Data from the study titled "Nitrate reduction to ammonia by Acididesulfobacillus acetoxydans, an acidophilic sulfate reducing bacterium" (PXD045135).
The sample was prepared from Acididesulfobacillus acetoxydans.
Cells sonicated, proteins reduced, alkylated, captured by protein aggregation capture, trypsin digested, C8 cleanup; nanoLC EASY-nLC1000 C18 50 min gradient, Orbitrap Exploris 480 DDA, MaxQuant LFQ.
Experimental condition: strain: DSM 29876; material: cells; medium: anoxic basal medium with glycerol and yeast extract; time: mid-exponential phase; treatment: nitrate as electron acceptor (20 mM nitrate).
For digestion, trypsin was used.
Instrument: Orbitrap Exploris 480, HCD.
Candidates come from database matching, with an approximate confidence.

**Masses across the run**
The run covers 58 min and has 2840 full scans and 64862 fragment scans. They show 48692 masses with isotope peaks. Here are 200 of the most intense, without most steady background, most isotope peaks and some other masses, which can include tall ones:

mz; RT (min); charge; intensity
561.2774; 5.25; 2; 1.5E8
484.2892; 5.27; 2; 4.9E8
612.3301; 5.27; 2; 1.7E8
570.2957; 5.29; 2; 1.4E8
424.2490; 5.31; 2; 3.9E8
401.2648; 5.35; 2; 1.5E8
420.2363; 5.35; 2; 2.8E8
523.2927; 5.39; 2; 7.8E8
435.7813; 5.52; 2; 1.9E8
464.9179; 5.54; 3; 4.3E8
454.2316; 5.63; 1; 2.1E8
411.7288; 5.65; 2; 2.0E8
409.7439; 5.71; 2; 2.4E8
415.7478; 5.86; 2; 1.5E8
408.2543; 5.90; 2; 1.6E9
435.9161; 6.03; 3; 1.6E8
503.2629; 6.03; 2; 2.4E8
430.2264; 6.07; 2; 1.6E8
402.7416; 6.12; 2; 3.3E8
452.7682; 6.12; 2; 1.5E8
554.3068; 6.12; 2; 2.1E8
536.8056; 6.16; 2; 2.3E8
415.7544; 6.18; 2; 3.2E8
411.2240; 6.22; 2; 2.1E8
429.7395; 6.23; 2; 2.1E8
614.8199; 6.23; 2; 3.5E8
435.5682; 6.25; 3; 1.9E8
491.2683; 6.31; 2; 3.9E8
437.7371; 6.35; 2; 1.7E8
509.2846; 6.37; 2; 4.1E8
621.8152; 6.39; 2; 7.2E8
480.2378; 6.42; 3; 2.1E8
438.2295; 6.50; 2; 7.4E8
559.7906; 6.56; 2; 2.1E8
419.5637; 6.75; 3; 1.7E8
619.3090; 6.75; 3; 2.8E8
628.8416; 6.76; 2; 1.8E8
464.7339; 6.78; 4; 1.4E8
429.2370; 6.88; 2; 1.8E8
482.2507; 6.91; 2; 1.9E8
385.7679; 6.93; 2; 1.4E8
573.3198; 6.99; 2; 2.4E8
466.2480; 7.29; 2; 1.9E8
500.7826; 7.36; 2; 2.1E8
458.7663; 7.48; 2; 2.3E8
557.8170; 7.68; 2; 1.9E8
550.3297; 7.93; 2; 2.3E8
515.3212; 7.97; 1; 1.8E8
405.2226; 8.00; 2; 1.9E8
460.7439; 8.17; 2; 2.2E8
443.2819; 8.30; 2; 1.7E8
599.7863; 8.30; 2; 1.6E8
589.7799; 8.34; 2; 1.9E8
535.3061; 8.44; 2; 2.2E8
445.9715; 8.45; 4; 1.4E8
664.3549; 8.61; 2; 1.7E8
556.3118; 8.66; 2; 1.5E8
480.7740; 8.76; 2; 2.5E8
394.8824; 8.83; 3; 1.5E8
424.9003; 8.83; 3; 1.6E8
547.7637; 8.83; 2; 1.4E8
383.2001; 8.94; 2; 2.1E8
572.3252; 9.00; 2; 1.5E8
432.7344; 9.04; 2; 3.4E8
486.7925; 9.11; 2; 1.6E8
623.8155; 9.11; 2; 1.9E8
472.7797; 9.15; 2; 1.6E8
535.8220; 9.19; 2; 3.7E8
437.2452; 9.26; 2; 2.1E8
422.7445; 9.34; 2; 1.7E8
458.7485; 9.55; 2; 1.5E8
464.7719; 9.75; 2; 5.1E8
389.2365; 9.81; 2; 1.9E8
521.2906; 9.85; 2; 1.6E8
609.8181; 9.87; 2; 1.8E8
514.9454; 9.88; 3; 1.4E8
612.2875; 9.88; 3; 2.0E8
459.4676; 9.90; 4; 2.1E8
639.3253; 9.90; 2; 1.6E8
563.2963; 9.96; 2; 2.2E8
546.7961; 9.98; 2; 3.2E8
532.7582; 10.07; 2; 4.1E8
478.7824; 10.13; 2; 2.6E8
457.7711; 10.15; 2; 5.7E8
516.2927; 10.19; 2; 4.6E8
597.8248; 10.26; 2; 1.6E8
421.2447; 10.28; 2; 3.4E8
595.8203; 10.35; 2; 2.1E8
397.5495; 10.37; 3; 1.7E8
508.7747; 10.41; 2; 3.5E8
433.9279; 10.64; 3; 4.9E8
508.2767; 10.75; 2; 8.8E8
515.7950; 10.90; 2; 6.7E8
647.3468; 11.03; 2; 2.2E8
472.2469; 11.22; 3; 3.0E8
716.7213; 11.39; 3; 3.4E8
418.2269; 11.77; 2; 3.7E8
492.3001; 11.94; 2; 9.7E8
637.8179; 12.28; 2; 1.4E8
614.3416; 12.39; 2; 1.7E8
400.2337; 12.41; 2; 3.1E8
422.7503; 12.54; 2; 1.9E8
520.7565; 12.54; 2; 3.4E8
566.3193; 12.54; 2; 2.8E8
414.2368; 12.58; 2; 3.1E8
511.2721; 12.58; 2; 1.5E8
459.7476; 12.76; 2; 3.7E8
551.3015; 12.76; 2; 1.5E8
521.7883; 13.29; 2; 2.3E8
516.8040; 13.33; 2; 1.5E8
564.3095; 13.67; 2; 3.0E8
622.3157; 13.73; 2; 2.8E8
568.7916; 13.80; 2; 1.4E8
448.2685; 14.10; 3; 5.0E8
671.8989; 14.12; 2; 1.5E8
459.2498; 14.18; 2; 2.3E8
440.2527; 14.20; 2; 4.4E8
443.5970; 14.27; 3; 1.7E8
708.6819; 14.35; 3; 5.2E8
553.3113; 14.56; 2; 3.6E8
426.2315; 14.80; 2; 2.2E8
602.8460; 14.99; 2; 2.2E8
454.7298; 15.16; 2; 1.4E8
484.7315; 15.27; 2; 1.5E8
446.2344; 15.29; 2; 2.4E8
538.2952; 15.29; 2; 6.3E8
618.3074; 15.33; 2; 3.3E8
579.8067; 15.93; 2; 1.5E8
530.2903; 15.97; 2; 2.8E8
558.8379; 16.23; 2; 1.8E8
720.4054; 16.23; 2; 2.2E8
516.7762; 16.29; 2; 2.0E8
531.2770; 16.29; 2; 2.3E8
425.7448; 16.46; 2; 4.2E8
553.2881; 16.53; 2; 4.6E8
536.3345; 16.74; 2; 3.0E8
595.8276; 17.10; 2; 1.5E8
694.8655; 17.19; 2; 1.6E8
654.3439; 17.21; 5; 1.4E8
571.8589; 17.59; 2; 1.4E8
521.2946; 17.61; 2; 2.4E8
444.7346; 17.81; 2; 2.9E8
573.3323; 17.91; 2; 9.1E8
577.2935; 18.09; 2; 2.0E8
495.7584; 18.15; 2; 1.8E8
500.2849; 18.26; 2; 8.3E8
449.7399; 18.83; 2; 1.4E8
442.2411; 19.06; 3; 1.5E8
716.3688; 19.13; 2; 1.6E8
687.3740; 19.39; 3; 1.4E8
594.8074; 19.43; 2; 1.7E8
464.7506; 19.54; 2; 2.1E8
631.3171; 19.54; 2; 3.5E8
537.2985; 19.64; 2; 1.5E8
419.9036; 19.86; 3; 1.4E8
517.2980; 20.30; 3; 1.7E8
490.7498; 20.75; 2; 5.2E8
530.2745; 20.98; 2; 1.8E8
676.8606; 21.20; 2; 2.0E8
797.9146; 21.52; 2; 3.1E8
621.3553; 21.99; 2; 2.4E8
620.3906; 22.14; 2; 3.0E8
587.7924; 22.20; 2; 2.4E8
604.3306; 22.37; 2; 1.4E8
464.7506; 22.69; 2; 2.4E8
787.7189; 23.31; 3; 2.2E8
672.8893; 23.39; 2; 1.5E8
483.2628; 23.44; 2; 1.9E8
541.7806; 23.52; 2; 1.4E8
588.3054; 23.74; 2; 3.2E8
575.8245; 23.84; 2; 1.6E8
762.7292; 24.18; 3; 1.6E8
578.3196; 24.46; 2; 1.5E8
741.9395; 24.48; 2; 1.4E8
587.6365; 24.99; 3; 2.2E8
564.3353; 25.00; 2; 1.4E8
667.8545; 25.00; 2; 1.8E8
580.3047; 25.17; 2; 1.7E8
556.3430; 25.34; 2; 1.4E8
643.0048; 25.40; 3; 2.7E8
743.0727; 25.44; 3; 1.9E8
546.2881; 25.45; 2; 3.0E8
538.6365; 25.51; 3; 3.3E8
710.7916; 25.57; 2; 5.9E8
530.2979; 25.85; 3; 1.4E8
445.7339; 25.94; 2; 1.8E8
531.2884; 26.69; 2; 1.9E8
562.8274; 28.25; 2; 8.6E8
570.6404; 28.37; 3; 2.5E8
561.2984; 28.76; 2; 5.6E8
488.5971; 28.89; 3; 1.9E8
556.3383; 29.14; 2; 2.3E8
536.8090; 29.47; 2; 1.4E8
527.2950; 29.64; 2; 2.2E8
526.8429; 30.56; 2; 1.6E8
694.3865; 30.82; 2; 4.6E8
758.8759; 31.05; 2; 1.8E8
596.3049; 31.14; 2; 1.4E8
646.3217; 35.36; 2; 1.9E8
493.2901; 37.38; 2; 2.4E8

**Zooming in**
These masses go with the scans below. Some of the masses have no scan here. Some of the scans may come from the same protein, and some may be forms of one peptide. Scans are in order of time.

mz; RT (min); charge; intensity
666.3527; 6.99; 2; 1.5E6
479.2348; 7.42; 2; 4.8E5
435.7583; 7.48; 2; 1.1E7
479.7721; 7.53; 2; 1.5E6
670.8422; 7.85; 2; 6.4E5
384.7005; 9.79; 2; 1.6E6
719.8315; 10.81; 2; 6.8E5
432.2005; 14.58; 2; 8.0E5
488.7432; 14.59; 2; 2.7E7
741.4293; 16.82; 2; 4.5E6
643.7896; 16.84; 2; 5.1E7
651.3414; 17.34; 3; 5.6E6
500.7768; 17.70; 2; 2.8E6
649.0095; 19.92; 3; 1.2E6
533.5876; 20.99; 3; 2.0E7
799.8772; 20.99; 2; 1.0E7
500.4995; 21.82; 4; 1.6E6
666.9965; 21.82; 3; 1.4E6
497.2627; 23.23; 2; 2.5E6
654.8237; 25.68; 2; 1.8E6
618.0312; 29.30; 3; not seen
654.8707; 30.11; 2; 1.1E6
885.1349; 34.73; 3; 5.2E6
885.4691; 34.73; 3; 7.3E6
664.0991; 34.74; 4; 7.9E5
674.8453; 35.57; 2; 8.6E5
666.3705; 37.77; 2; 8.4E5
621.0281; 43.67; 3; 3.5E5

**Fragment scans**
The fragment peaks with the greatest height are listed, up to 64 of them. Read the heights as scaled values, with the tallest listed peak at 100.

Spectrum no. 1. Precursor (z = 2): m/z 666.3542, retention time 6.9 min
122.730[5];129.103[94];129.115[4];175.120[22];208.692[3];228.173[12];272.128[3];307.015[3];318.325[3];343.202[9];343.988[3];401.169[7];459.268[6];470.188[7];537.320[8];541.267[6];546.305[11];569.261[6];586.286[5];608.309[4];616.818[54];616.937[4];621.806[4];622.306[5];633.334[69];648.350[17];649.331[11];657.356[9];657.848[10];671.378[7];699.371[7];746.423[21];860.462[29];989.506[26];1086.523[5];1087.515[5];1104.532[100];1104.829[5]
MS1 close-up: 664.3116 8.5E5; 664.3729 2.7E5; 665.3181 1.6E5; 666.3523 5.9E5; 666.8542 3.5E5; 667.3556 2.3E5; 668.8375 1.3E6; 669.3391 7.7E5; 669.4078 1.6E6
Identified fragments: [(175.120, "y1"), (459.268, "y5"), (546.305, "y6"), (633.334, "y7"), (746.423, "y8"), (860.462, "y9"), (989.506, "y10"), (1104.532, "y11"), (616.818, "y12^2+"), (228.173, "b2"), (343.202, "b3"), (586.286, "b5"), (699.371, "b6"), (1086.523, "y11-H2O"), (1087.515, "y11-NH3"), (608.309, "y12-NH3^2+"), (569.261, "b5-NH3"), (671.378, "a6"), (129.115, "R immonium")]
Suggested sequence: VKDENISSGAGVR
Conf.: near certain
Alternative assignments: none

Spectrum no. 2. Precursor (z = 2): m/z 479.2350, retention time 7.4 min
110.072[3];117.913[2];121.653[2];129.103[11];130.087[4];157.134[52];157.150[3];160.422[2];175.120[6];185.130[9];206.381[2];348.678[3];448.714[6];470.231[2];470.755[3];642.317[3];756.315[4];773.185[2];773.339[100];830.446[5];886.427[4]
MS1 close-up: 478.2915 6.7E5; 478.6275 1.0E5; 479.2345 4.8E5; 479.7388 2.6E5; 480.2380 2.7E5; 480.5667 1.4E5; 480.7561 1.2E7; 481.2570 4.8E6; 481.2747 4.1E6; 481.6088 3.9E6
Identified fragments: [(175.120, "y1"), (773.339, "y6"), (886.427, "y7"), (185.130, "b2"), (756.315, "y6-NH3"), (157.134, "a2"), (470.231, "parent-H2O^2+"), (110.072, "H immonium")]
Suggested sequence: AIHMESNR
Conf.: very likely
Alternative assignments: none

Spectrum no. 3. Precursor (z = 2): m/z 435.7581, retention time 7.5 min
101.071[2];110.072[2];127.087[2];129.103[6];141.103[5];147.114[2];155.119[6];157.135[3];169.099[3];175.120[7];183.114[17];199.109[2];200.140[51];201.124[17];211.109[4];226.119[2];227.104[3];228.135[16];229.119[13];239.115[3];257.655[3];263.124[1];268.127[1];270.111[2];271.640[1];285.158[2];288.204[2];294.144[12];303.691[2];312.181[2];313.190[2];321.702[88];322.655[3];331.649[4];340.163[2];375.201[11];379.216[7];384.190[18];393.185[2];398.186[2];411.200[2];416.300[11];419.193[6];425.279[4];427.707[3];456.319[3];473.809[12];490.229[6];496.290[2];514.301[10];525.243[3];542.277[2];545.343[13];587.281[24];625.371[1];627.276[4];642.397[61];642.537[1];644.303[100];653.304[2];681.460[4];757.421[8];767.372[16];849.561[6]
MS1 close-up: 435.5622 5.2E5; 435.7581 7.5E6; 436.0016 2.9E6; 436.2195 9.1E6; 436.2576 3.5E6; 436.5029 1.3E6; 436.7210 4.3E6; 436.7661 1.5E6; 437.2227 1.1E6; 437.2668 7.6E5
Identified fragments: [(147.114, "y1"), (416.300, "y3"), (545.343, "y4"), (642.397, "y5"), (321.702, "y5^2+"), (757.421, "y6"), (379.216, "y6^2+"), (229.119, "b2"), (129.103, "y1-H2O"), (625.371, "y5-NH3"), (313.190, "y5-NH3^2+"), (211.109, "b2-H2O"), (201.124, "a2"), (496.290, "int PELR")]
Suggested sequence: LDPELRK
Conf.: near certain
Alternative assignments: none
Likely also present: THTANQAAPPAPKPIVK (4+, m/z 436.00): b2 239.115, b3 340.163, b4 411.200, y4 456.319, b5 525.243, b6 653.304, y8 849.561

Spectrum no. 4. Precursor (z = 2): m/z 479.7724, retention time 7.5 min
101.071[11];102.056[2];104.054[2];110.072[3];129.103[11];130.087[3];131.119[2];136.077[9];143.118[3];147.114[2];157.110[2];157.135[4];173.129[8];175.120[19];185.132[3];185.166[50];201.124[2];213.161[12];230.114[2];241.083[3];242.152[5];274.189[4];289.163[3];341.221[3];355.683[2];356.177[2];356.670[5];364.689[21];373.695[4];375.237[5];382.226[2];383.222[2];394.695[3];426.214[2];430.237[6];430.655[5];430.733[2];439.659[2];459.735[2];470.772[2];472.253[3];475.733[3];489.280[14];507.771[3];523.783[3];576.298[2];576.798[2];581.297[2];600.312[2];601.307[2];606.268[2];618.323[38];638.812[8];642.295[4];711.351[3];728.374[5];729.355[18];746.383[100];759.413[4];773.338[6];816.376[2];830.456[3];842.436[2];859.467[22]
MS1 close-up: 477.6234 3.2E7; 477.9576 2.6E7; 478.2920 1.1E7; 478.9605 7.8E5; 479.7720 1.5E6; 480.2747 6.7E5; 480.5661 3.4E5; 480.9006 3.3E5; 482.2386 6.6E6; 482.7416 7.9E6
Identified fragments: [(175.120, "y1"), (274.189, "y2"), (375.237, "y3"), (489.280, "y4"), (618.323, "y5"), (746.383, "y6"), (373.695, "y6^2+"), (859.467, "y7"), (430.237, "y7^2+"), (213.161, "b2"), (341.221, "b3"), (157.110, "y1-H2O"), (472.253, "y4-NH3"), (600.312, "y5-H2O"), (728.374, "y6-H2O"), (729.355, "y6-NH3"), (364.689, "y6-H2O^2+"), (842.436, "y7-NH3"), (185.166, "a2"), (173.129, "int TV-CO"), (201.124, "int TV"), (242.152, "int LQ"), (101.071, "Q immonium"), (102.056, "E immonium")]
Suggested sequence: VLQENTVR
Conf.: near certain
Alternative assignments: none

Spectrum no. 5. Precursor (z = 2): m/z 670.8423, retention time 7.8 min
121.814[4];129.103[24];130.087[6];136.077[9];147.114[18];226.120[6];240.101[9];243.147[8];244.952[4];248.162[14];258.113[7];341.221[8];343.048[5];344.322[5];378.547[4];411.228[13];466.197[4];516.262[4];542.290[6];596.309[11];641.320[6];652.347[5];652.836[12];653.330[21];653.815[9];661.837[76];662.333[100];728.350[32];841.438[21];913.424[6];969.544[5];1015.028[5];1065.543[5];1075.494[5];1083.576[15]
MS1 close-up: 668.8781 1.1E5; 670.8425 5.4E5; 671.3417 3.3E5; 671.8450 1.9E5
Identified fragments: [(147.114, "y1"), (248.162, "y2"), (411.228, "y3"), (641.320, "y5"), (728.350, "y6"), (841.438, "y7"), (969.544, "y8"), (1083.576, "y9"), (542.290, "y9^2+"), (258.113, "b2"), (129.103, "y1-H2O"), (130.087, "y1-NH3"), (240.101, "b2-H2O"), (596.309, "b5-NH3"), (913.424, "b8-NH3"), (661.837, "parent-H2O^2+"), (662.333, "parent-NH3^2+"), (243.147, "int NK"), (136.077, "Y immonium")]
Suggested sequence: QENKLSTEYTK
Conf.: near certain
Alternative assignments: none

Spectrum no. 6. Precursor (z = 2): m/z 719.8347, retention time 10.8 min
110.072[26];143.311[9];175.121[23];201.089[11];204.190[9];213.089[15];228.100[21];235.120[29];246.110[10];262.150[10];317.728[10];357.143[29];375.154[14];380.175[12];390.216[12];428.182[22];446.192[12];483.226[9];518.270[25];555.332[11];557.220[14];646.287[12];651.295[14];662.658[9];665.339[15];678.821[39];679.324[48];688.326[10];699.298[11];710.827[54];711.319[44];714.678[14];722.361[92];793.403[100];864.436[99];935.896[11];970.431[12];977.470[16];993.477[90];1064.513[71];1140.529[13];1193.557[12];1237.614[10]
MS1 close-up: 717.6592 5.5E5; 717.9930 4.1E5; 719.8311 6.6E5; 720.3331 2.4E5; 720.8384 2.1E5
Identified fragments: [(175.121, "y1"), (262.150, "y2"), (390.216, "y3"), (518.270, "y4"), (665.339, "y5"), (722.361, "y6"), (793.403, "y7"), (864.436, "y8"), (993.477, "y9"), (1064.513, "y10"), (1193.557, "y11"), (246.110, "b3"), (375.154, "b4"), (446.192, "b5"), (228.100, "b3-H2O"), (357.143, "b4-H2O"), (428.182, "b5-H2O"), (557.220, "b6-H2O"), (699.298, "b8-H2O"), (710.827, "parent-H2O^2+"), (711.319, "parent-NH3^2+"), (201.089, "int EA")]
Suggested sequence: SGTEAEAAGFQQSR
Conf.: near certain
Alternative assignments: none

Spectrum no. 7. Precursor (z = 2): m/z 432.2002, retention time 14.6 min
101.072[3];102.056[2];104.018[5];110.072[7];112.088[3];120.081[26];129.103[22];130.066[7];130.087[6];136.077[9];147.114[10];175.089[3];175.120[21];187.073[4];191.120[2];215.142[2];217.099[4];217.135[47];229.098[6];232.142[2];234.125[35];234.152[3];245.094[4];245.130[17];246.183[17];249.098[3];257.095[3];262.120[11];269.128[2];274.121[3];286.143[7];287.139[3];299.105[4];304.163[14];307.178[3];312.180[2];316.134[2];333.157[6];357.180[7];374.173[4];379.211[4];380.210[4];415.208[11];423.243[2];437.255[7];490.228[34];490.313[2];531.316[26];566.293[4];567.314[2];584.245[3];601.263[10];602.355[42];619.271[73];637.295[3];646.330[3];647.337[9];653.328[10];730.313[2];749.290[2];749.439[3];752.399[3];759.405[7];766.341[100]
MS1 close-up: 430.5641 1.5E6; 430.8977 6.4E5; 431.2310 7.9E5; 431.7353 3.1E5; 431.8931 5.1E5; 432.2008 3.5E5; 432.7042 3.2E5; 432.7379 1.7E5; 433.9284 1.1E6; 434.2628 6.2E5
Identified fragments: [(175.120, "y1"), (304.163, "y2"), (490.228, "y4"), (619.271, "y5"), (766.341, "y6"), (245.130, "b2"), (374.173, "b3"), (287.139, "y2-NH3"), (601.263, "y5-H2O"), (217.135, "a2"), (187.073, "int EG"), (102.056, "E immonium"), (112.088, "R-NH3 immonium"), (120.081, "F immonium")]
Suggested sequence: PFEGEER
Conf.: near certain
Alternative assignments: none

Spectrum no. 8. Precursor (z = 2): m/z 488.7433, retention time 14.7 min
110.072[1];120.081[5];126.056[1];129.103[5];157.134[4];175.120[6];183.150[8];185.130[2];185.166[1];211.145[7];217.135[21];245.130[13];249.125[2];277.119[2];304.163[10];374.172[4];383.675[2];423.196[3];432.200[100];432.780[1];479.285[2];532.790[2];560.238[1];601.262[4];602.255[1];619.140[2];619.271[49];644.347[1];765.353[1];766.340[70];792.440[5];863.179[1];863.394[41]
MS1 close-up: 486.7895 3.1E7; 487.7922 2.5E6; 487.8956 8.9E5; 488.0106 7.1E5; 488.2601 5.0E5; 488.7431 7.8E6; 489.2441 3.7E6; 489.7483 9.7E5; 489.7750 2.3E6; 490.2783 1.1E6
Against scan 7, this peptide measures about 113.09 Da heavier. The two peak together, so the shorter may have broken off the longer in the ion source. Shared peaks include that scan's y1, y2, y5 and y6.
Identified fragments: [(175.120, "y1"), (304.163, "y2"), (619.271, "y5"), (766.340, "y6"), (383.675, "y6^2+"), (863.394, "y7"), (432.200, "y7^2+"), (211.145, "b2"), (601.262, "y5-H2O"), (423.196, "y7-H2O^2+"), (183.150, "a2"), (217.135, "int PF-CO"), (245.130, "int PF"), (249.125, "int FE-CO"), (277.119, "int FE"), (374.172, "int PFE"), (560.238, "int PFEGE"), (120.081, "F immonium")]
Suggested sequence: IPFEGEER
Conf.: near certain
Alternative assignments: none

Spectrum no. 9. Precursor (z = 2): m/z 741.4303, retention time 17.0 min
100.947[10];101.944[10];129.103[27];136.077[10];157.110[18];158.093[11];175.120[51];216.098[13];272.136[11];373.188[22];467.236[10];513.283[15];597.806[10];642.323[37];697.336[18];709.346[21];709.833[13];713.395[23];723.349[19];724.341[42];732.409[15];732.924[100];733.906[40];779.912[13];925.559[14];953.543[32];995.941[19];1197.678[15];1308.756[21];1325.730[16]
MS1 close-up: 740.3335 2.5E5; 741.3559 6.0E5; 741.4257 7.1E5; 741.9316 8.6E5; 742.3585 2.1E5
Identified fragments: [(175.120, "y1"), (1197.678, "y11"), (1325.730, "y12"), (513.283, "b4"), (642.323, "b5"), (953.543, "b8"), (157.110, "y1-H2O"), (158.093, "y1-NH3"), (732.409, "parent-H2O^2+"), (732.924, "parent-NH3^2+")]
Suggested sequence: RQVEEVIVPVASR
Conf.: near certain
Alternative assignments: none

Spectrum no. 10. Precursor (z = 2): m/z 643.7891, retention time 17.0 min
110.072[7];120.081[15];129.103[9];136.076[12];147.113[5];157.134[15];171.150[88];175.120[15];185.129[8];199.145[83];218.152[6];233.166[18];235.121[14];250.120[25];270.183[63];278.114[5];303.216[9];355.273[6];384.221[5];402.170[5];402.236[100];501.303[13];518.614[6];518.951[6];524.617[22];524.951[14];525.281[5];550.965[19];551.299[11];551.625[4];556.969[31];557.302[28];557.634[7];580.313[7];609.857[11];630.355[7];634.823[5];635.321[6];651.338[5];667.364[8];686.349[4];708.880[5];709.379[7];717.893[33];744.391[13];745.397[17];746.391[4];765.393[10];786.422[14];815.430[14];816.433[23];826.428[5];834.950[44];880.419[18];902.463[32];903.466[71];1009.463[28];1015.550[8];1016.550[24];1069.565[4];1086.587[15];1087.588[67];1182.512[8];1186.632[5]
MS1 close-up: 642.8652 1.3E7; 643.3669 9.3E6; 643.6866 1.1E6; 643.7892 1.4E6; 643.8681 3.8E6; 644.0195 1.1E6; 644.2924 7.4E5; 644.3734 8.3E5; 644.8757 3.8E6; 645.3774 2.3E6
Identified fragments: [(175.120, "y1"), (580.313, "y4"), (765.393, "y6"), (880.419, "y7"), (1009.463, "y8"), (278.114, "b2"), (250.120, "a2"), (136.076, "Y immonium")]
Suggested sequence: NYEDNAYLER
Conf.: very likely
Alternative assignments: none
Likely also present: VVALSANEVPSAK (2+, m/z 642.87): y1 147.113, b2 199.145, y2 218.152, b3 270.183, y4 402.236, y5 501.303, y7 744.391, y8 815.430, y9 902.463, y10 1015.550, y11 1086.587

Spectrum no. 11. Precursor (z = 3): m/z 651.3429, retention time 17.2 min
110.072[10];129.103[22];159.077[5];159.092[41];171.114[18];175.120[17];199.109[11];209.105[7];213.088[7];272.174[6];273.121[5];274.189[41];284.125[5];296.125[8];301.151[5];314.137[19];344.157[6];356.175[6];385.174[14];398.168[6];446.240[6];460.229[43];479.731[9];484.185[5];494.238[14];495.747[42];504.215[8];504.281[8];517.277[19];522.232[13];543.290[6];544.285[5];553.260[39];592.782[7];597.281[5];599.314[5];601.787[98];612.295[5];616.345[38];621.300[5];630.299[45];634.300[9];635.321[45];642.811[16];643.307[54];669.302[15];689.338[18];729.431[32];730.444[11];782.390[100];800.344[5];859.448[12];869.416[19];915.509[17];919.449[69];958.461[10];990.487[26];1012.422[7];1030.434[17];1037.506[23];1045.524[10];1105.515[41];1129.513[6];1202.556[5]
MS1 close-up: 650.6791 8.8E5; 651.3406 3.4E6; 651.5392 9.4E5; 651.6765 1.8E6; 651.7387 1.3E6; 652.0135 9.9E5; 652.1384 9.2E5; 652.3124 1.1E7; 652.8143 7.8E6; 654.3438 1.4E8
Identified fragments: [(446.240, "y4"), (517.277, "y5"), (616.345, "y6"), (729.431, "y7"), (915.509, "y8"), (159.077, "b2"), (273.121, "b3"), (344.157, "b4"), (869.416, "b9"), (1037.506, "b11"), (612.295, "b12^2+"), (129.103, "y1-H2O"), (599.314, "y6-NH3"), (159.092, "W immonium")]
Suggested sequence: TGNAKPQGDPAWIVANGQK
Conf.: near certain
Alternative assignments: none
Likely also present: TPDAHFMTEVR (2+, m/z 652.31): y1 175.120, b2 199.109, y2 274.189, b3 314.137, b4 385.174, y4 504.281, b5 522.232, y5 635.321, b6 669.302, y6 782.390, b7 800.344, y7 919.449, y8 990.487, b9 1030.434, y9 1105.515

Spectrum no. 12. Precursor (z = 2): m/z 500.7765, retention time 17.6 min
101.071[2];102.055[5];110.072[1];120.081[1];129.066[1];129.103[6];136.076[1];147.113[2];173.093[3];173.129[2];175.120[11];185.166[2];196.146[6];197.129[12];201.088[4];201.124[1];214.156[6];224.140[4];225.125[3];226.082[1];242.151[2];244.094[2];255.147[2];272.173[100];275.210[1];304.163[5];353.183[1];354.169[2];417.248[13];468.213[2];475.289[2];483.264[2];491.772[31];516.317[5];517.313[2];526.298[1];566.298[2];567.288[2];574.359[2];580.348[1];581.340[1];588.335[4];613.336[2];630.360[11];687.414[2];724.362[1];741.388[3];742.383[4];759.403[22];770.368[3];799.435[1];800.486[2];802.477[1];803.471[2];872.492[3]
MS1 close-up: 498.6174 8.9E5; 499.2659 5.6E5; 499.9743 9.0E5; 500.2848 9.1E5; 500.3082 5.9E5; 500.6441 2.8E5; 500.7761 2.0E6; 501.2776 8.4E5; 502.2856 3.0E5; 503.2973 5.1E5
Identified fragments: [(175.120, "y1"), (304.163, "y2"), (417.248, "y3"), (516.317, "y4"), (630.360, "y5"), (759.403, "y6"), (872.492, "y7"), (242.151, "b2"), (613.336, "y5-NH3"), (741.388, "y6-H2O"), (742.383, "y6-NH3"), (224.140, "b2-H2O"), (225.125, "b2-NH3"), (353.183, "b3-H2O"), (354.169, "b3-NH3"), (468.213, "b4-NH3"), (566.298, "b5-H2O"), (101.071, "a1"), (214.156, "a2"), (491.772, "parent-H2O^2+"), (226.082, "int EN-H2O"), (244.094, "int EN"), (102.055, "E immonium")]
Suggested sequence: QLENVLER
Conf.: near certain
Alternative assignments: none

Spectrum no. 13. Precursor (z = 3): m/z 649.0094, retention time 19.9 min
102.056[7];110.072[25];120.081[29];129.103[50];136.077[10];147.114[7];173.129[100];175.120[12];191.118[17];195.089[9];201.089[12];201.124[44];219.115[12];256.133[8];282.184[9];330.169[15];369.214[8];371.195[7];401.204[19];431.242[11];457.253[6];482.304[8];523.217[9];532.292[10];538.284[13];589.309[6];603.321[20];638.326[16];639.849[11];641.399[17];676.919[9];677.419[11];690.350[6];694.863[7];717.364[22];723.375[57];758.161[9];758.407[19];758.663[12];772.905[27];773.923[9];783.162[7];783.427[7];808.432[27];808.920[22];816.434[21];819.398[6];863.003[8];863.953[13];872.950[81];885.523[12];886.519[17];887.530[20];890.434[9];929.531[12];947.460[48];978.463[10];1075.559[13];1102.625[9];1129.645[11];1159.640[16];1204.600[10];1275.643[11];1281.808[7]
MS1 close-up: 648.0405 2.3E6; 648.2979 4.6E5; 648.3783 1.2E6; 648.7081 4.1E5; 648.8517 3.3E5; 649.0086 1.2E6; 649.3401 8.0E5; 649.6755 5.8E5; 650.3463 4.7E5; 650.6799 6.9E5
Identified fragments: [(175.120, "y1"), (431.242, "y4"), (532.292, "y5"), (603.321, "y6"), (819.398, "y8"), (890.434, "y9"), (947.460, "y10"), (1075.559, "y11"), (538.284, "y11^2+"), (1204.600, "y12"), (1275.643, "y13"), (638.326, "y13^2+"), (694.863, "y14^2+"), (723.375, "y15^2+"), (772.905, "y16^2+"), (808.432, "y17^2+"), (872.950, "y18^2+"), (201.124, "b2"), (330.169, "b3"), (401.204, "b4"), (863.953, "y18-H2O^2+"), (173.129, "a2"), (201.089, "int EA"), (371.195, "int GLAE"), (102.056, "E immonium")]
Suggested sequence: TVEAVGLAEKGATDATGQAR
Conf.: near certain
Alternative assignments: none

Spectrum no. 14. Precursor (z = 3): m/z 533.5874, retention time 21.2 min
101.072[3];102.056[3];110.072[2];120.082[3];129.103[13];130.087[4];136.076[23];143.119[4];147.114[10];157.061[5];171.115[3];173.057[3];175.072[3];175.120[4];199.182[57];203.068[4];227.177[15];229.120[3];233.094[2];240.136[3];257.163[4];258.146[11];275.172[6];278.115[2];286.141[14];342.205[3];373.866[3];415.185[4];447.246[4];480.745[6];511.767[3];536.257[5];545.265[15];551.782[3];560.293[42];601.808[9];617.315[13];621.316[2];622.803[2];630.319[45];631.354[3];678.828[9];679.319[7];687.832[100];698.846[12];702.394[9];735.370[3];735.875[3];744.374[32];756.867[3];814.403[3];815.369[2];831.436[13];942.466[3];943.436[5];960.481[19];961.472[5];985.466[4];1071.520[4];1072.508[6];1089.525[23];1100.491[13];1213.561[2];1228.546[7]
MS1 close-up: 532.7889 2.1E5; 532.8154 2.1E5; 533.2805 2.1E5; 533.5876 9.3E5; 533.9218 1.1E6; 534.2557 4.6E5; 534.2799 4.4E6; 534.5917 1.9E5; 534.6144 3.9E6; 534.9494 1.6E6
Identified fragments: [(175.120, "y1"), (447.246, "y7^2+"), (511.767, "y8^2+"), (560.293, "y9^2+"), (617.315, "y10^2+"), (698.846, "y11^2+"), (203.068, "b2"), (551.782, "y9-NH3^2+"), (175.072, "a2"), (102.056, "E immonium"), (120.082, "F immonium"), (136.076, "Y immonium")]
Suggested sequence: SDYNPEMVANFRR
Conf.: near certain
Alternative assignments: none
Likely also present: LLDGLEEEARAEQK (3+, m/z 534.28): y1 147.114, b2 227.177, y2 275.172, b3 342.205, y5 631.354, y6 702.394, y7 831.436, y8 960.481, y9 1089.525

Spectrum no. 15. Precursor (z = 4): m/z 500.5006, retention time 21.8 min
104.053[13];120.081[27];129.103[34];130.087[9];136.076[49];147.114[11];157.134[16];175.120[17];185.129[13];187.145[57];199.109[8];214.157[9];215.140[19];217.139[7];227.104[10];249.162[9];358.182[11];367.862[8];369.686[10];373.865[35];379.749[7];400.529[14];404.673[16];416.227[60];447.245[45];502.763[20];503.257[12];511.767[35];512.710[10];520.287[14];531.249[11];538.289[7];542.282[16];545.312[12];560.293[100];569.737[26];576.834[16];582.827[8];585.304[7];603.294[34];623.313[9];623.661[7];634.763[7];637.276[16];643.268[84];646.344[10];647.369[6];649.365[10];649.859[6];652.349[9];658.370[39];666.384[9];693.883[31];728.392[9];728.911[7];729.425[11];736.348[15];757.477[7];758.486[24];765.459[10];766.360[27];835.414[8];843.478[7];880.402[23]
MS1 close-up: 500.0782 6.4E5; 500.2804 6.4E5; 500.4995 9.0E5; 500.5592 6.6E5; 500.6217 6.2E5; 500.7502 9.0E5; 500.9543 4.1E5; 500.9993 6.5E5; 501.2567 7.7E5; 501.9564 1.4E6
Against scan 14, this peptide measures about 400.23 Da heavier. The peaks in common include that scan's y1, y7^2+, y8^2+ and y9^2+. Shifted by that mass: that scan's b2 to 603.294 (b5 here).
Identified fragments: [(175.120, "y1"), (447.245, "y7^2+"), (511.767, "y8^2+"), (560.293, "y9^2+"), (373.865, "y9^3+"), (623.313, "y15^3+"), (603.294, "b5"), (766.360, "b6"), (880.402, "b7"), (646.344, "y5-NH3"), (502.763, "y8-H2O^2+"), (503.257, "y8-NH3^2+"), (217.139, "a2"), (104.053, "M immonium"), (120.081, "F immonium"), (136.076, "Y immonium")]
Suggested sequence: MLRSDYNPEMVANFRR
Conf.: very likely
Alternative assignments: none

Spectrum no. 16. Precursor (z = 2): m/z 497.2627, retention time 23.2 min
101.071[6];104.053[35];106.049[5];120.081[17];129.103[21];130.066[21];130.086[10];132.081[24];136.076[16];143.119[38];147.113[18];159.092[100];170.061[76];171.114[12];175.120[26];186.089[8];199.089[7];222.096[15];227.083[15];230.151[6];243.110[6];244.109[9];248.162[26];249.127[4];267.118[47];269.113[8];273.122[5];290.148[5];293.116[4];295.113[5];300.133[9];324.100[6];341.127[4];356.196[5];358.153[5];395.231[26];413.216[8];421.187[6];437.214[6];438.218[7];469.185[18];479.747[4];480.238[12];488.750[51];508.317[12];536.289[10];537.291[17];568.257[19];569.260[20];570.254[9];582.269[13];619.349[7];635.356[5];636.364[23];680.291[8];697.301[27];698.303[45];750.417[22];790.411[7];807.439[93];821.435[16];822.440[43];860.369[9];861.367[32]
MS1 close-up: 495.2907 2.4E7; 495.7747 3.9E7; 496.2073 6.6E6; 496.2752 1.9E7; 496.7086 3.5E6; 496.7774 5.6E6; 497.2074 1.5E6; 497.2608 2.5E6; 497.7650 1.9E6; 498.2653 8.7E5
Identified fragments: [(147.113, "y1"), (248.162, "y2"), (395.231, "y3"), (508.317, "y4"), (750.417, "y6"), (807.439, "y7"), (244.109, "b2"), (358.153, "b3"), (129.103, "y1-H2O"), (130.086, "y1-NH3"), (230.151, "y2-H2O"), (619.349, "y5-NH3"), (790.411, "y7-NH3"), (341.127, "b3-NH3"), (469.185, "b4-NH3"), (582.269, "b5-NH3"), (488.750, "parent-NH3^2+"), (300.133, "int GNQ"), (413.216, "int GNQL"), (101.071, "Q immonium"), (120.081, "F immonium"), (159.092, "W immonium")]
Suggested sequence: WGNQLFTK
Conf.: near certain
Alternative assignments: none
Likely also present: GIGQVVFDR (2+, m/z 495.78): b2 171.114, y1 175.120, y2 290.148, b4 356.196, y3 437.214, y4 536.289, y5 635.356

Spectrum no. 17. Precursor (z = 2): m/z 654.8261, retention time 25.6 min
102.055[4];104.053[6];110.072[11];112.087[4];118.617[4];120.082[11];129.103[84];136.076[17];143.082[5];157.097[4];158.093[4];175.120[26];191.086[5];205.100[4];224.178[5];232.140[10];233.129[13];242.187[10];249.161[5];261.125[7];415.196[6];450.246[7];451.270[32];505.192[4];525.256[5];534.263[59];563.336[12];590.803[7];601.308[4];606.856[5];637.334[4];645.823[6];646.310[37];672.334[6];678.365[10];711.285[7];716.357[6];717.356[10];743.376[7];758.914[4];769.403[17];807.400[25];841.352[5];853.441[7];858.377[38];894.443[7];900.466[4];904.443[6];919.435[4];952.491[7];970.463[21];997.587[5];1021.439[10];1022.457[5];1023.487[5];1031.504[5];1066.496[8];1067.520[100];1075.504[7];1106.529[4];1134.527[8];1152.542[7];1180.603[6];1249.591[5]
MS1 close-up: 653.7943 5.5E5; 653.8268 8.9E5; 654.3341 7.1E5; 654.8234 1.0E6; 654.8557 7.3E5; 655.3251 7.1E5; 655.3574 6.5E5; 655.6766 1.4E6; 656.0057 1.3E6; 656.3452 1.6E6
Identified fragments: [(175.120, "y1"), (451.270, "y3"), (637.334, "y5"), (894.443, "y7"), (1023.487, "y8"), (1152.542, "y9"), (415.196, "b3"), (858.377, "b7"), (1021.439, "b8"), (1134.527, "b9"), (158.093, "y1-NH3"), (841.352, "b7-NH3"), (1106.529, "a9"), (645.823, "parent-H2O^2+"), (646.310, "parent-NH3^2+"), (102.055, "E immonium"), (112.087, "R-NH3 immonium"), (136.076, "Y immonium")]
Suggested sequence: REEAWADYLR
Conf.: near certain
Alternative assignments: none
Likely also present: KLPYEDLGFAR (2+, m/z 654.85): b2 242.187, y4 450.246, y5 563.336, y6 678.365, y7 807.400, y8 970.463, y9 1067.520, y10 1180.603

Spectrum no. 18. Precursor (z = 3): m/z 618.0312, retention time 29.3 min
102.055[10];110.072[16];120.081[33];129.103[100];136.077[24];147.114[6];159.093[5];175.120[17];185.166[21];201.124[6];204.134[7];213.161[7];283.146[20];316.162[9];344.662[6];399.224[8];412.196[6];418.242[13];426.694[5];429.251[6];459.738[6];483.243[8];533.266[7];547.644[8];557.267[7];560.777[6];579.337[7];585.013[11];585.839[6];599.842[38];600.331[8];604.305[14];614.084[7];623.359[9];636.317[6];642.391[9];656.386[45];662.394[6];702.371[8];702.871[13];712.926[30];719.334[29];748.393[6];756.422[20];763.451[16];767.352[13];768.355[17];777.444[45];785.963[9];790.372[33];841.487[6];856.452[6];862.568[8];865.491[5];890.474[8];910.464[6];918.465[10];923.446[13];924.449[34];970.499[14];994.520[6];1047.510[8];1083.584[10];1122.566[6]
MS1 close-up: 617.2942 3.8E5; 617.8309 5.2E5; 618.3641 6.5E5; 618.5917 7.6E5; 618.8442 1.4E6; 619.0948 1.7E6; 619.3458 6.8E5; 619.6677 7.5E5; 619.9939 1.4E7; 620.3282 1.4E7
Identified fragments: [(147.114, "y1"), (204.134, "y2"), (557.267, "y5"), (856.452, "y8"), (970.499, "y9"), (1083.584, "y10"), (756.422, "y14^2+"), (213.161, "b2"), (129.103, "y1-H2O"), (185.166, "a2"), (110.072, "H immonium"), (120.081, "F immonium")]
Suggested sequence: LVKPAFLINSIVHTN(+0.98)GK
Conf.: very likely
Alternative assignments: none

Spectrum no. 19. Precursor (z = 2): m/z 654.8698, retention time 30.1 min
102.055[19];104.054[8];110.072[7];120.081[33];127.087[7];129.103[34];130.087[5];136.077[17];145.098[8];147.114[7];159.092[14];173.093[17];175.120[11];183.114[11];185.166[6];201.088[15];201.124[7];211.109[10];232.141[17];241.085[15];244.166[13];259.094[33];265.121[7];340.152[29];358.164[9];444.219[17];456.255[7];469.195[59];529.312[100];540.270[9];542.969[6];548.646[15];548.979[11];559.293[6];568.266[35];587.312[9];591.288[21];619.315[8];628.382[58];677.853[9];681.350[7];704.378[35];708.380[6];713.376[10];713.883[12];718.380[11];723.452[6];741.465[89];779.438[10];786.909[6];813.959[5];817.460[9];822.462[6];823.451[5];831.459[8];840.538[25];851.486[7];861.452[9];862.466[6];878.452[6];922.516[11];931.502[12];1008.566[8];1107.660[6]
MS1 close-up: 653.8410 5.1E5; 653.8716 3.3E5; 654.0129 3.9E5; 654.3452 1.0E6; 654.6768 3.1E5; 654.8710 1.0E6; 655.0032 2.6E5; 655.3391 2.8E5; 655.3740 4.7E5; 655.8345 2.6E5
Relative to scan 9, this peptide measures about 173.12 Da lighter. Recurring here: that scan's y1. Moved by the same mass: scan 9's b4 to 340.152 (b3 here), b5 to 469.195 (b4 here).
Identified fragments: [(175.120, "y1"), (529.312, "y5"), (628.382, "y6"), (741.465, "y7"), (840.538, "y8"), (211.109, "b2"), (340.152, "b3"), (469.195, "b4"), (568.266, "b5"), (681.350, "b6"), (723.452, "y7-H2O"), (183.114, "a2"), (540.270, "a5"), (241.085, "int EE-H2O"), (259.094, "int EE"), (358.164, "int VEE"), (102.055, "E immonium")]
Suggested sequence: (-17.03)-QVEEVIVPVASR
Conf.: near certain
Alternative assignments: none

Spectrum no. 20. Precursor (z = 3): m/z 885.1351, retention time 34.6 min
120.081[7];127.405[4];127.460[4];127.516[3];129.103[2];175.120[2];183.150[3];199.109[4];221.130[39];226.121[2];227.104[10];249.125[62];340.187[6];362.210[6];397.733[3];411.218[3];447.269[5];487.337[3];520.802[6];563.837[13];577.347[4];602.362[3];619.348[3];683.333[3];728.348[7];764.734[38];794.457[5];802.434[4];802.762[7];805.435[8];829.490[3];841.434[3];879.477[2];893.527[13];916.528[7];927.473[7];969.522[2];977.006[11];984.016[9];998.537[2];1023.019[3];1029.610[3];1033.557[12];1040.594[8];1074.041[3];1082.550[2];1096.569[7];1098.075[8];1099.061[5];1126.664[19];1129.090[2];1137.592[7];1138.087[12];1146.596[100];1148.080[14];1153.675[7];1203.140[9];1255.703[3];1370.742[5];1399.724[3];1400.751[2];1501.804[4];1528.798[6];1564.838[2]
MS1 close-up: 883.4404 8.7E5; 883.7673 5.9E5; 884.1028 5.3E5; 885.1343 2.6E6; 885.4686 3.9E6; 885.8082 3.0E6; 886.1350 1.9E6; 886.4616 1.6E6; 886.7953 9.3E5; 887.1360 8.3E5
Against scan 5, the neutral mass is about 1312.71 Da heavier. The peaks in common include that scan's y6, y7 and y8.
Identified fragments: [(728.348, "y6"), (841.434, "y7"), (969.522, "y8"), (805.435, "y13^2+"), (927.473, "y15^2+"), (977.006, "y16^2+"), (1033.557, "y17^2+"), (1098.075, "y18^2+"), (1146.596, "y19^2+"), (764.734, "y19^3+"), (1203.140, "y20^2+"), (249.125, "b2"), (362.210, "b3"), (129.103, "y1-H2O"), (1137.592, "y19-H2O^2+"), (1138.087, "y19-NH3^2+"), (998.537, "b17-NH3^2+"), (221.130, "a2"), (199.109, "int PE-CO"), (227.104, "int PE"), (340.187, "int IPE"), (683.333, "int PEIVED"), (120.081, "F immonium")]
Suggested sequence: TFIPEIVEDLRQENKLSTEYTK
Conf.: near certain
Alternative assignments: none

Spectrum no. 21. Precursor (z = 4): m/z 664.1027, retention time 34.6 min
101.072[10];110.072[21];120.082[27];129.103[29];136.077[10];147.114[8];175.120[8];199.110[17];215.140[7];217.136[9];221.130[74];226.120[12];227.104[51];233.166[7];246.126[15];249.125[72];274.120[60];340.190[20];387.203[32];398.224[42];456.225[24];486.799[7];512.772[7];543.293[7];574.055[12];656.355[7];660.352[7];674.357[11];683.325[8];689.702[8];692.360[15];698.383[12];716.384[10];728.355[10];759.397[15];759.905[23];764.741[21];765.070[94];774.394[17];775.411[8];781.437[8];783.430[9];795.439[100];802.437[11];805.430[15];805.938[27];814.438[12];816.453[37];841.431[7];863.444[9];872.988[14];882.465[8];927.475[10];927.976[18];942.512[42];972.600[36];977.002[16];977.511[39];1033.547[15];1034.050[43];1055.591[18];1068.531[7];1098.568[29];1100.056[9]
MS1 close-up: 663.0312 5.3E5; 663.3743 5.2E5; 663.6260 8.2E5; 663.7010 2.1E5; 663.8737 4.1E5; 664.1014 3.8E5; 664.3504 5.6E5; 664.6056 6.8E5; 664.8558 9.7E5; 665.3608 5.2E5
Same neutral mass as scan 20, in a different charge state and at about the same time. The peaks in common include that scan's b2, y6, y7, y13^2+, y15^2+, y16^2+, y17^2+ and y19^3+.
Identified fragments: [(147.114, "y1"), (728.355, "y6"), (841.431, "y7"), (805.430, "y13^2+"), (927.475, "y15^2+"), (977.002, "y16^2+"), (1033.547, "y17^2+"), (764.741, "y19^3+"), (802.437, "y20^3+"), (249.125, "b2"), (129.103, "y1-H2O"), (221.130, "a2"), (340.190, "int IPE"), (683.325, "int PEIVED"), (101.072, "Q immonium"), (120.082, "F immonium"), (136.077, "Y immonium"), (805.938, "y13^2+ isotope"), (927.976, "y15^2+ isotope")]
Suggested sequence: TFIPEIVEDLRQENKLSTEYTK
Conf.: very likely
Alternative assignments: none
Likely also present: SWIFPPEPSLR (2+, m/z 664.86): y1 175.120, b2 274.120, b3 387.203, y7 795.439, y8 942.512, y9 1055.591

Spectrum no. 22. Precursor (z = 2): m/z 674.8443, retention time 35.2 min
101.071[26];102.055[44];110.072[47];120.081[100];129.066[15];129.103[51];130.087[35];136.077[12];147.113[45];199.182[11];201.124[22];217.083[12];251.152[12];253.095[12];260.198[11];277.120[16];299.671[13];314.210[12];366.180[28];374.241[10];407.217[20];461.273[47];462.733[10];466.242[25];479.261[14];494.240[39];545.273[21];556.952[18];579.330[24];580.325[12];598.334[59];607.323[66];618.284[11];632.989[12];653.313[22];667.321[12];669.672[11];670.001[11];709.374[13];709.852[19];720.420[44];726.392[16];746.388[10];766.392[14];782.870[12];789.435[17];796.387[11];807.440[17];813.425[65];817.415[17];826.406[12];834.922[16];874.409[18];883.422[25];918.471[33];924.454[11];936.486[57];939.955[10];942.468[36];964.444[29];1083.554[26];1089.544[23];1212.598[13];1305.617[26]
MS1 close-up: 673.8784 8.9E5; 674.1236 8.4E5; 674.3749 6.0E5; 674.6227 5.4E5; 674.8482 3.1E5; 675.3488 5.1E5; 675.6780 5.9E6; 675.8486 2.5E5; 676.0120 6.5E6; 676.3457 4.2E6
Identified fragments: [(466.242, "y3"), (579.330, "y4"), (726.392, "y5"), (942.468, "y7"), (1089.544, "y8"), (545.273, "y8^2+"), (407.217, "b3"), (494.240, "b4"), (883.422, "b7"), (709.374, "y5-NH3"), (924.454, "y7-H2O"), (462.733, "y7-H2O^2+"), (101.071, "Q immonium"), (102.055, "E immonium"), (120.081, "F immonium"), (136.077, "Y immonium")]
Suggested sequence: MKFSEFLYQR
Conf.: near certain
Alternative assignments: none

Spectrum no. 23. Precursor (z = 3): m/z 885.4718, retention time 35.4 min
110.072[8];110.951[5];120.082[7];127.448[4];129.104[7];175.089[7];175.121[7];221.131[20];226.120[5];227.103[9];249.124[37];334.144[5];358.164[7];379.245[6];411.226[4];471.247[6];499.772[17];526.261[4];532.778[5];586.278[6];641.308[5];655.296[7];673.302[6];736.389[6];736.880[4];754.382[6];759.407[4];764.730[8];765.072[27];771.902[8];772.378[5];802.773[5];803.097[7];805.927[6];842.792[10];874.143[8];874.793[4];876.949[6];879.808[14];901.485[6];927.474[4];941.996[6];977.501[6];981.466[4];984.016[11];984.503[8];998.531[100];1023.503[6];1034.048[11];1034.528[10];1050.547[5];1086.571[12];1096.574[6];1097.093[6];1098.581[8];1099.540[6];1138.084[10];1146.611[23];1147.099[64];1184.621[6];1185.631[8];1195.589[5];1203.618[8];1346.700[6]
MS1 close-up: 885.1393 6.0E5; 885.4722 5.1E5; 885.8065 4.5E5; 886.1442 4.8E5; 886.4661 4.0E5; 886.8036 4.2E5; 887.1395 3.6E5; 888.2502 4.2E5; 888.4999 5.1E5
Identified fragments: [(411.226, "y3"), (641.308, "y5"), (805.927, "y13^2+"), (977.501, "y16^2+"), (1034.048, "y17^2+"), (1098.581, "y18^2+"), (1147.099, "y19^2+"), (1203.618, "y20^2+"), (249.124, "b2"), (129.104, "y1-H2O"), (1195.589, "y10-H2O"), (1138.084, "y19-H2O^2+"), (998.531, "b17-H2O^2+"), (221.131, "a2"), (227.103, "int PE"), (358.164, "int EDL"), (471.247, "int EIVE"), (120.082, "F immonium")]
Suggested sequence: TFIPEIVEDLRQEN(+0.98)KLSTEYTK
Conf.: long shot
Alternative assignments: TFIPEIVEDLRQENKLSTEYTK picked at isotope +1 - long shot; TFIPEIVEDLRQ(+0.98)ENKLSTEYTK - long shot

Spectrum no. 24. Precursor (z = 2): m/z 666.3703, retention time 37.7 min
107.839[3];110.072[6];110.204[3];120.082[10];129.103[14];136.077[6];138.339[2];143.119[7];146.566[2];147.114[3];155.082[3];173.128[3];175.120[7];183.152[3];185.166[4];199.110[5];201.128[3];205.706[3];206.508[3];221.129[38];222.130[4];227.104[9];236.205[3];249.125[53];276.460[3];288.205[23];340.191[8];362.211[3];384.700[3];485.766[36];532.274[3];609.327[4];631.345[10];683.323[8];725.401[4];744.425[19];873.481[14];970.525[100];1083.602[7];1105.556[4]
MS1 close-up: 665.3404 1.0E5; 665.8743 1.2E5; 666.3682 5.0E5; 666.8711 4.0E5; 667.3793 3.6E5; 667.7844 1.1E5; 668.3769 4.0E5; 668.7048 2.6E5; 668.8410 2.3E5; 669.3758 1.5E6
Compared with scan 20, this peptide measures about 1321.66 Da lighter. Recurring here: scan 20's b2 and b3. Moved by the same mass, divided by the ion's charge: scan 20's y19^2+ to 485.766 (y8^2+ here).
Identified fragments: [(175.120, "y1"), (288.205, "y2"), (532.274, "y4"), (631.345, "y5"), (744.425, "y6"), (873.481, "y7"), (970.525, "y8"), (485.766, "y8^2+"), (1083.602, "y9"), (249.125, "b2"), (362.211, "b3"), (221.129, "a2"), (199.110, "int PE-CO"), (227.104, "int PE"), (340.191, "int IPE"), (120.082, "F immonium")]
Suggested sequence: TFIPEIVEDLR
Conf.: near certain
Alternative assignments: none

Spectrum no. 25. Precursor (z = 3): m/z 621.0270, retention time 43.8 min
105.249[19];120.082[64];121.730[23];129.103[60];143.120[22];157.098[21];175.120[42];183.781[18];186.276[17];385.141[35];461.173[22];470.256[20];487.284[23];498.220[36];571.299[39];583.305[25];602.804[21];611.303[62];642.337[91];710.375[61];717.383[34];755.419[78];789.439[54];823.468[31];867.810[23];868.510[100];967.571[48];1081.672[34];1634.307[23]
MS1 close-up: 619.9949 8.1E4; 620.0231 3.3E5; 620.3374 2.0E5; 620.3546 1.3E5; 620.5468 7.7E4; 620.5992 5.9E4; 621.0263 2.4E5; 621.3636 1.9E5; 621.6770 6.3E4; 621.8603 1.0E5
Identified fragments: [(175.120, "y1"), (470.256, "y4"), (571.299, "y5"), (642.337, "y6"), (755.419, "y7"), (868.510, "y8"), (967.571, "y9"), (789.439, "y15^2+"), (143.120, "a2"), (385.141, "int PDGD"), (498.220, "int PDGDI")]
Suggested sequence: LGIPDGDILVLIATGTHR
Conf.: very likely
Alternative assignments: none

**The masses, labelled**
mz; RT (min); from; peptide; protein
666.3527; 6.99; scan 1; VKDENISSGAGVR; HTH-type transcriptional regulatory protein TyrR (A0A8S0W1V2)
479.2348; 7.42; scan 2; AIHMESNR; HTH-type transcriptional regulatory protein TyrR (A0A8S0W1V2)
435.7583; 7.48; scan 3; LDPELRK; Transcriptional regulator (A0ABM9REX9)
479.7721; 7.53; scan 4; VLQENTVR; HTH-type transcriptional regulatory protein TyrR (A0A8S0W1V2)
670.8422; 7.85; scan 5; QENKLSTEYTK; Oligoendopeptidase F (A0A8S0Y288)
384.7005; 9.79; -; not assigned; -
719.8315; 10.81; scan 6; SGTEAEAAGFQQSR; HTH-type transcriptional regulatory protein TyrR (A0A8S0W1V2)
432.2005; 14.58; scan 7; PFEGEER; Oligoendopeptidase F (A0A8S0Y288)
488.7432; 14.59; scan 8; IPFEGEER; Oligoendopeptidase F (A0A8S0Y288)
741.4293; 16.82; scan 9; RQVEEVIVPVASR; Oligoendopeptidase F (A0A8S0Y288)
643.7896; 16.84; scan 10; NYEDNAYLER; Oligoendopeptidase F (A0A8S0Y288)
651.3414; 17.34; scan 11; TGNAKPQGDPAWIVANGQK; Oligoendopeptidase F (A0A8S0Y288)
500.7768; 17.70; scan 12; QLENVLER; HTH-type transcriptional regulatory protein TyrR (A0A8S0W1V2)
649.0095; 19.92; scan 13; TVEAVGLAEKGATDATGQAR; HTH-type transcriptional regulatory protein TyrR (A0A8S0W1V2)
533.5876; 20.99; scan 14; SDYNPEMVANFRR; Oligoendopeptidase F (A0A8S0Y288)
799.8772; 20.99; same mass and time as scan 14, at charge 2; SDYNPEMVANFRR; Oligoendopeptidase F (A0A8S0Y288)
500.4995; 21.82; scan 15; MLRSDYNPEMVANFRR; Oligoendopeptidase F (A0A8S0Y288)
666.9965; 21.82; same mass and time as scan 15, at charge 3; MLRSDYNPEMVANFRR; Oligoendopeptidase F (A0A8S0Y288)
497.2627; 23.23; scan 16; WGNQLFTK; Oligoendopeptidase F (A0A8S0Y288)
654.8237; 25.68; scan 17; REEAWADYLR; Oligoendopeptidase F (A0A8S0Y288)
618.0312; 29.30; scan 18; LVKPAFLINSIVHTN(+0.98)GK; Transcriptional regulator (A0ABM9REX9)
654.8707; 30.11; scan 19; (-17.03)-QVEEVIVPVASR; Oligoendopeptidase F (A0A8S0Y288)
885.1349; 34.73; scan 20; TFIPEIVEDLRQENKLSTEYTK; Oligoendopeptidase F (A0A8S0Y288)
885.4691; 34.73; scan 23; TFIPEIVEDLRQEN(+0.98)KLSTEYTK (only a guess); Oligoendopeptidase F (A0A8S0Y288), if the peptide is right
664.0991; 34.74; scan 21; TFIPEIVEDLRQENKLSTEYTK; Oligoendopeptidase F (A0A8S0Y288)
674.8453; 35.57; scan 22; MKFSEFLYQR; Oligoendopeptidase F (A0A8S0Y288)
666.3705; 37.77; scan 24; TFIPEIVEDLR; Oligoendopeptidase F (A0A8S0Y288)
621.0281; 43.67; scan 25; LGIPDGDILVLIATGTHR; Transcriptional regulator (A0ABM9REX9)

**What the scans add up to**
- Scans 1, 2, 4, 6, 12 and 13: 6 peptides of HTH-type transcriptional regulatory protein TyrR (DEACI_0614, A0A8S0W1V2). These scans cover residues 253-260, 329-336, 433-440, 508-521, 552-571 and 577-589 of its 656 residues.
- Scans 3, 18 and 25: 3 peptides of Transcriptional regulator (DEACI_2473, A0ABM9REX9). These scans cover residues 105-122, 246-262 and 357-363 of its 455 residues.
- Scans 5, 7, 8, 9, 10, 11, 14, 15, 16, 17, 19, 20, 21, 22 and 24: 14 peptides of Oligoendopeptidase F (DEACI_1068, A0A8S0Y288). These scans cover residues 1-10, 108-115, 122-143, 150-157, 223-250, 275-293, 461-470 and 508-517 of its 564 residues. Scan 23 may belong here too.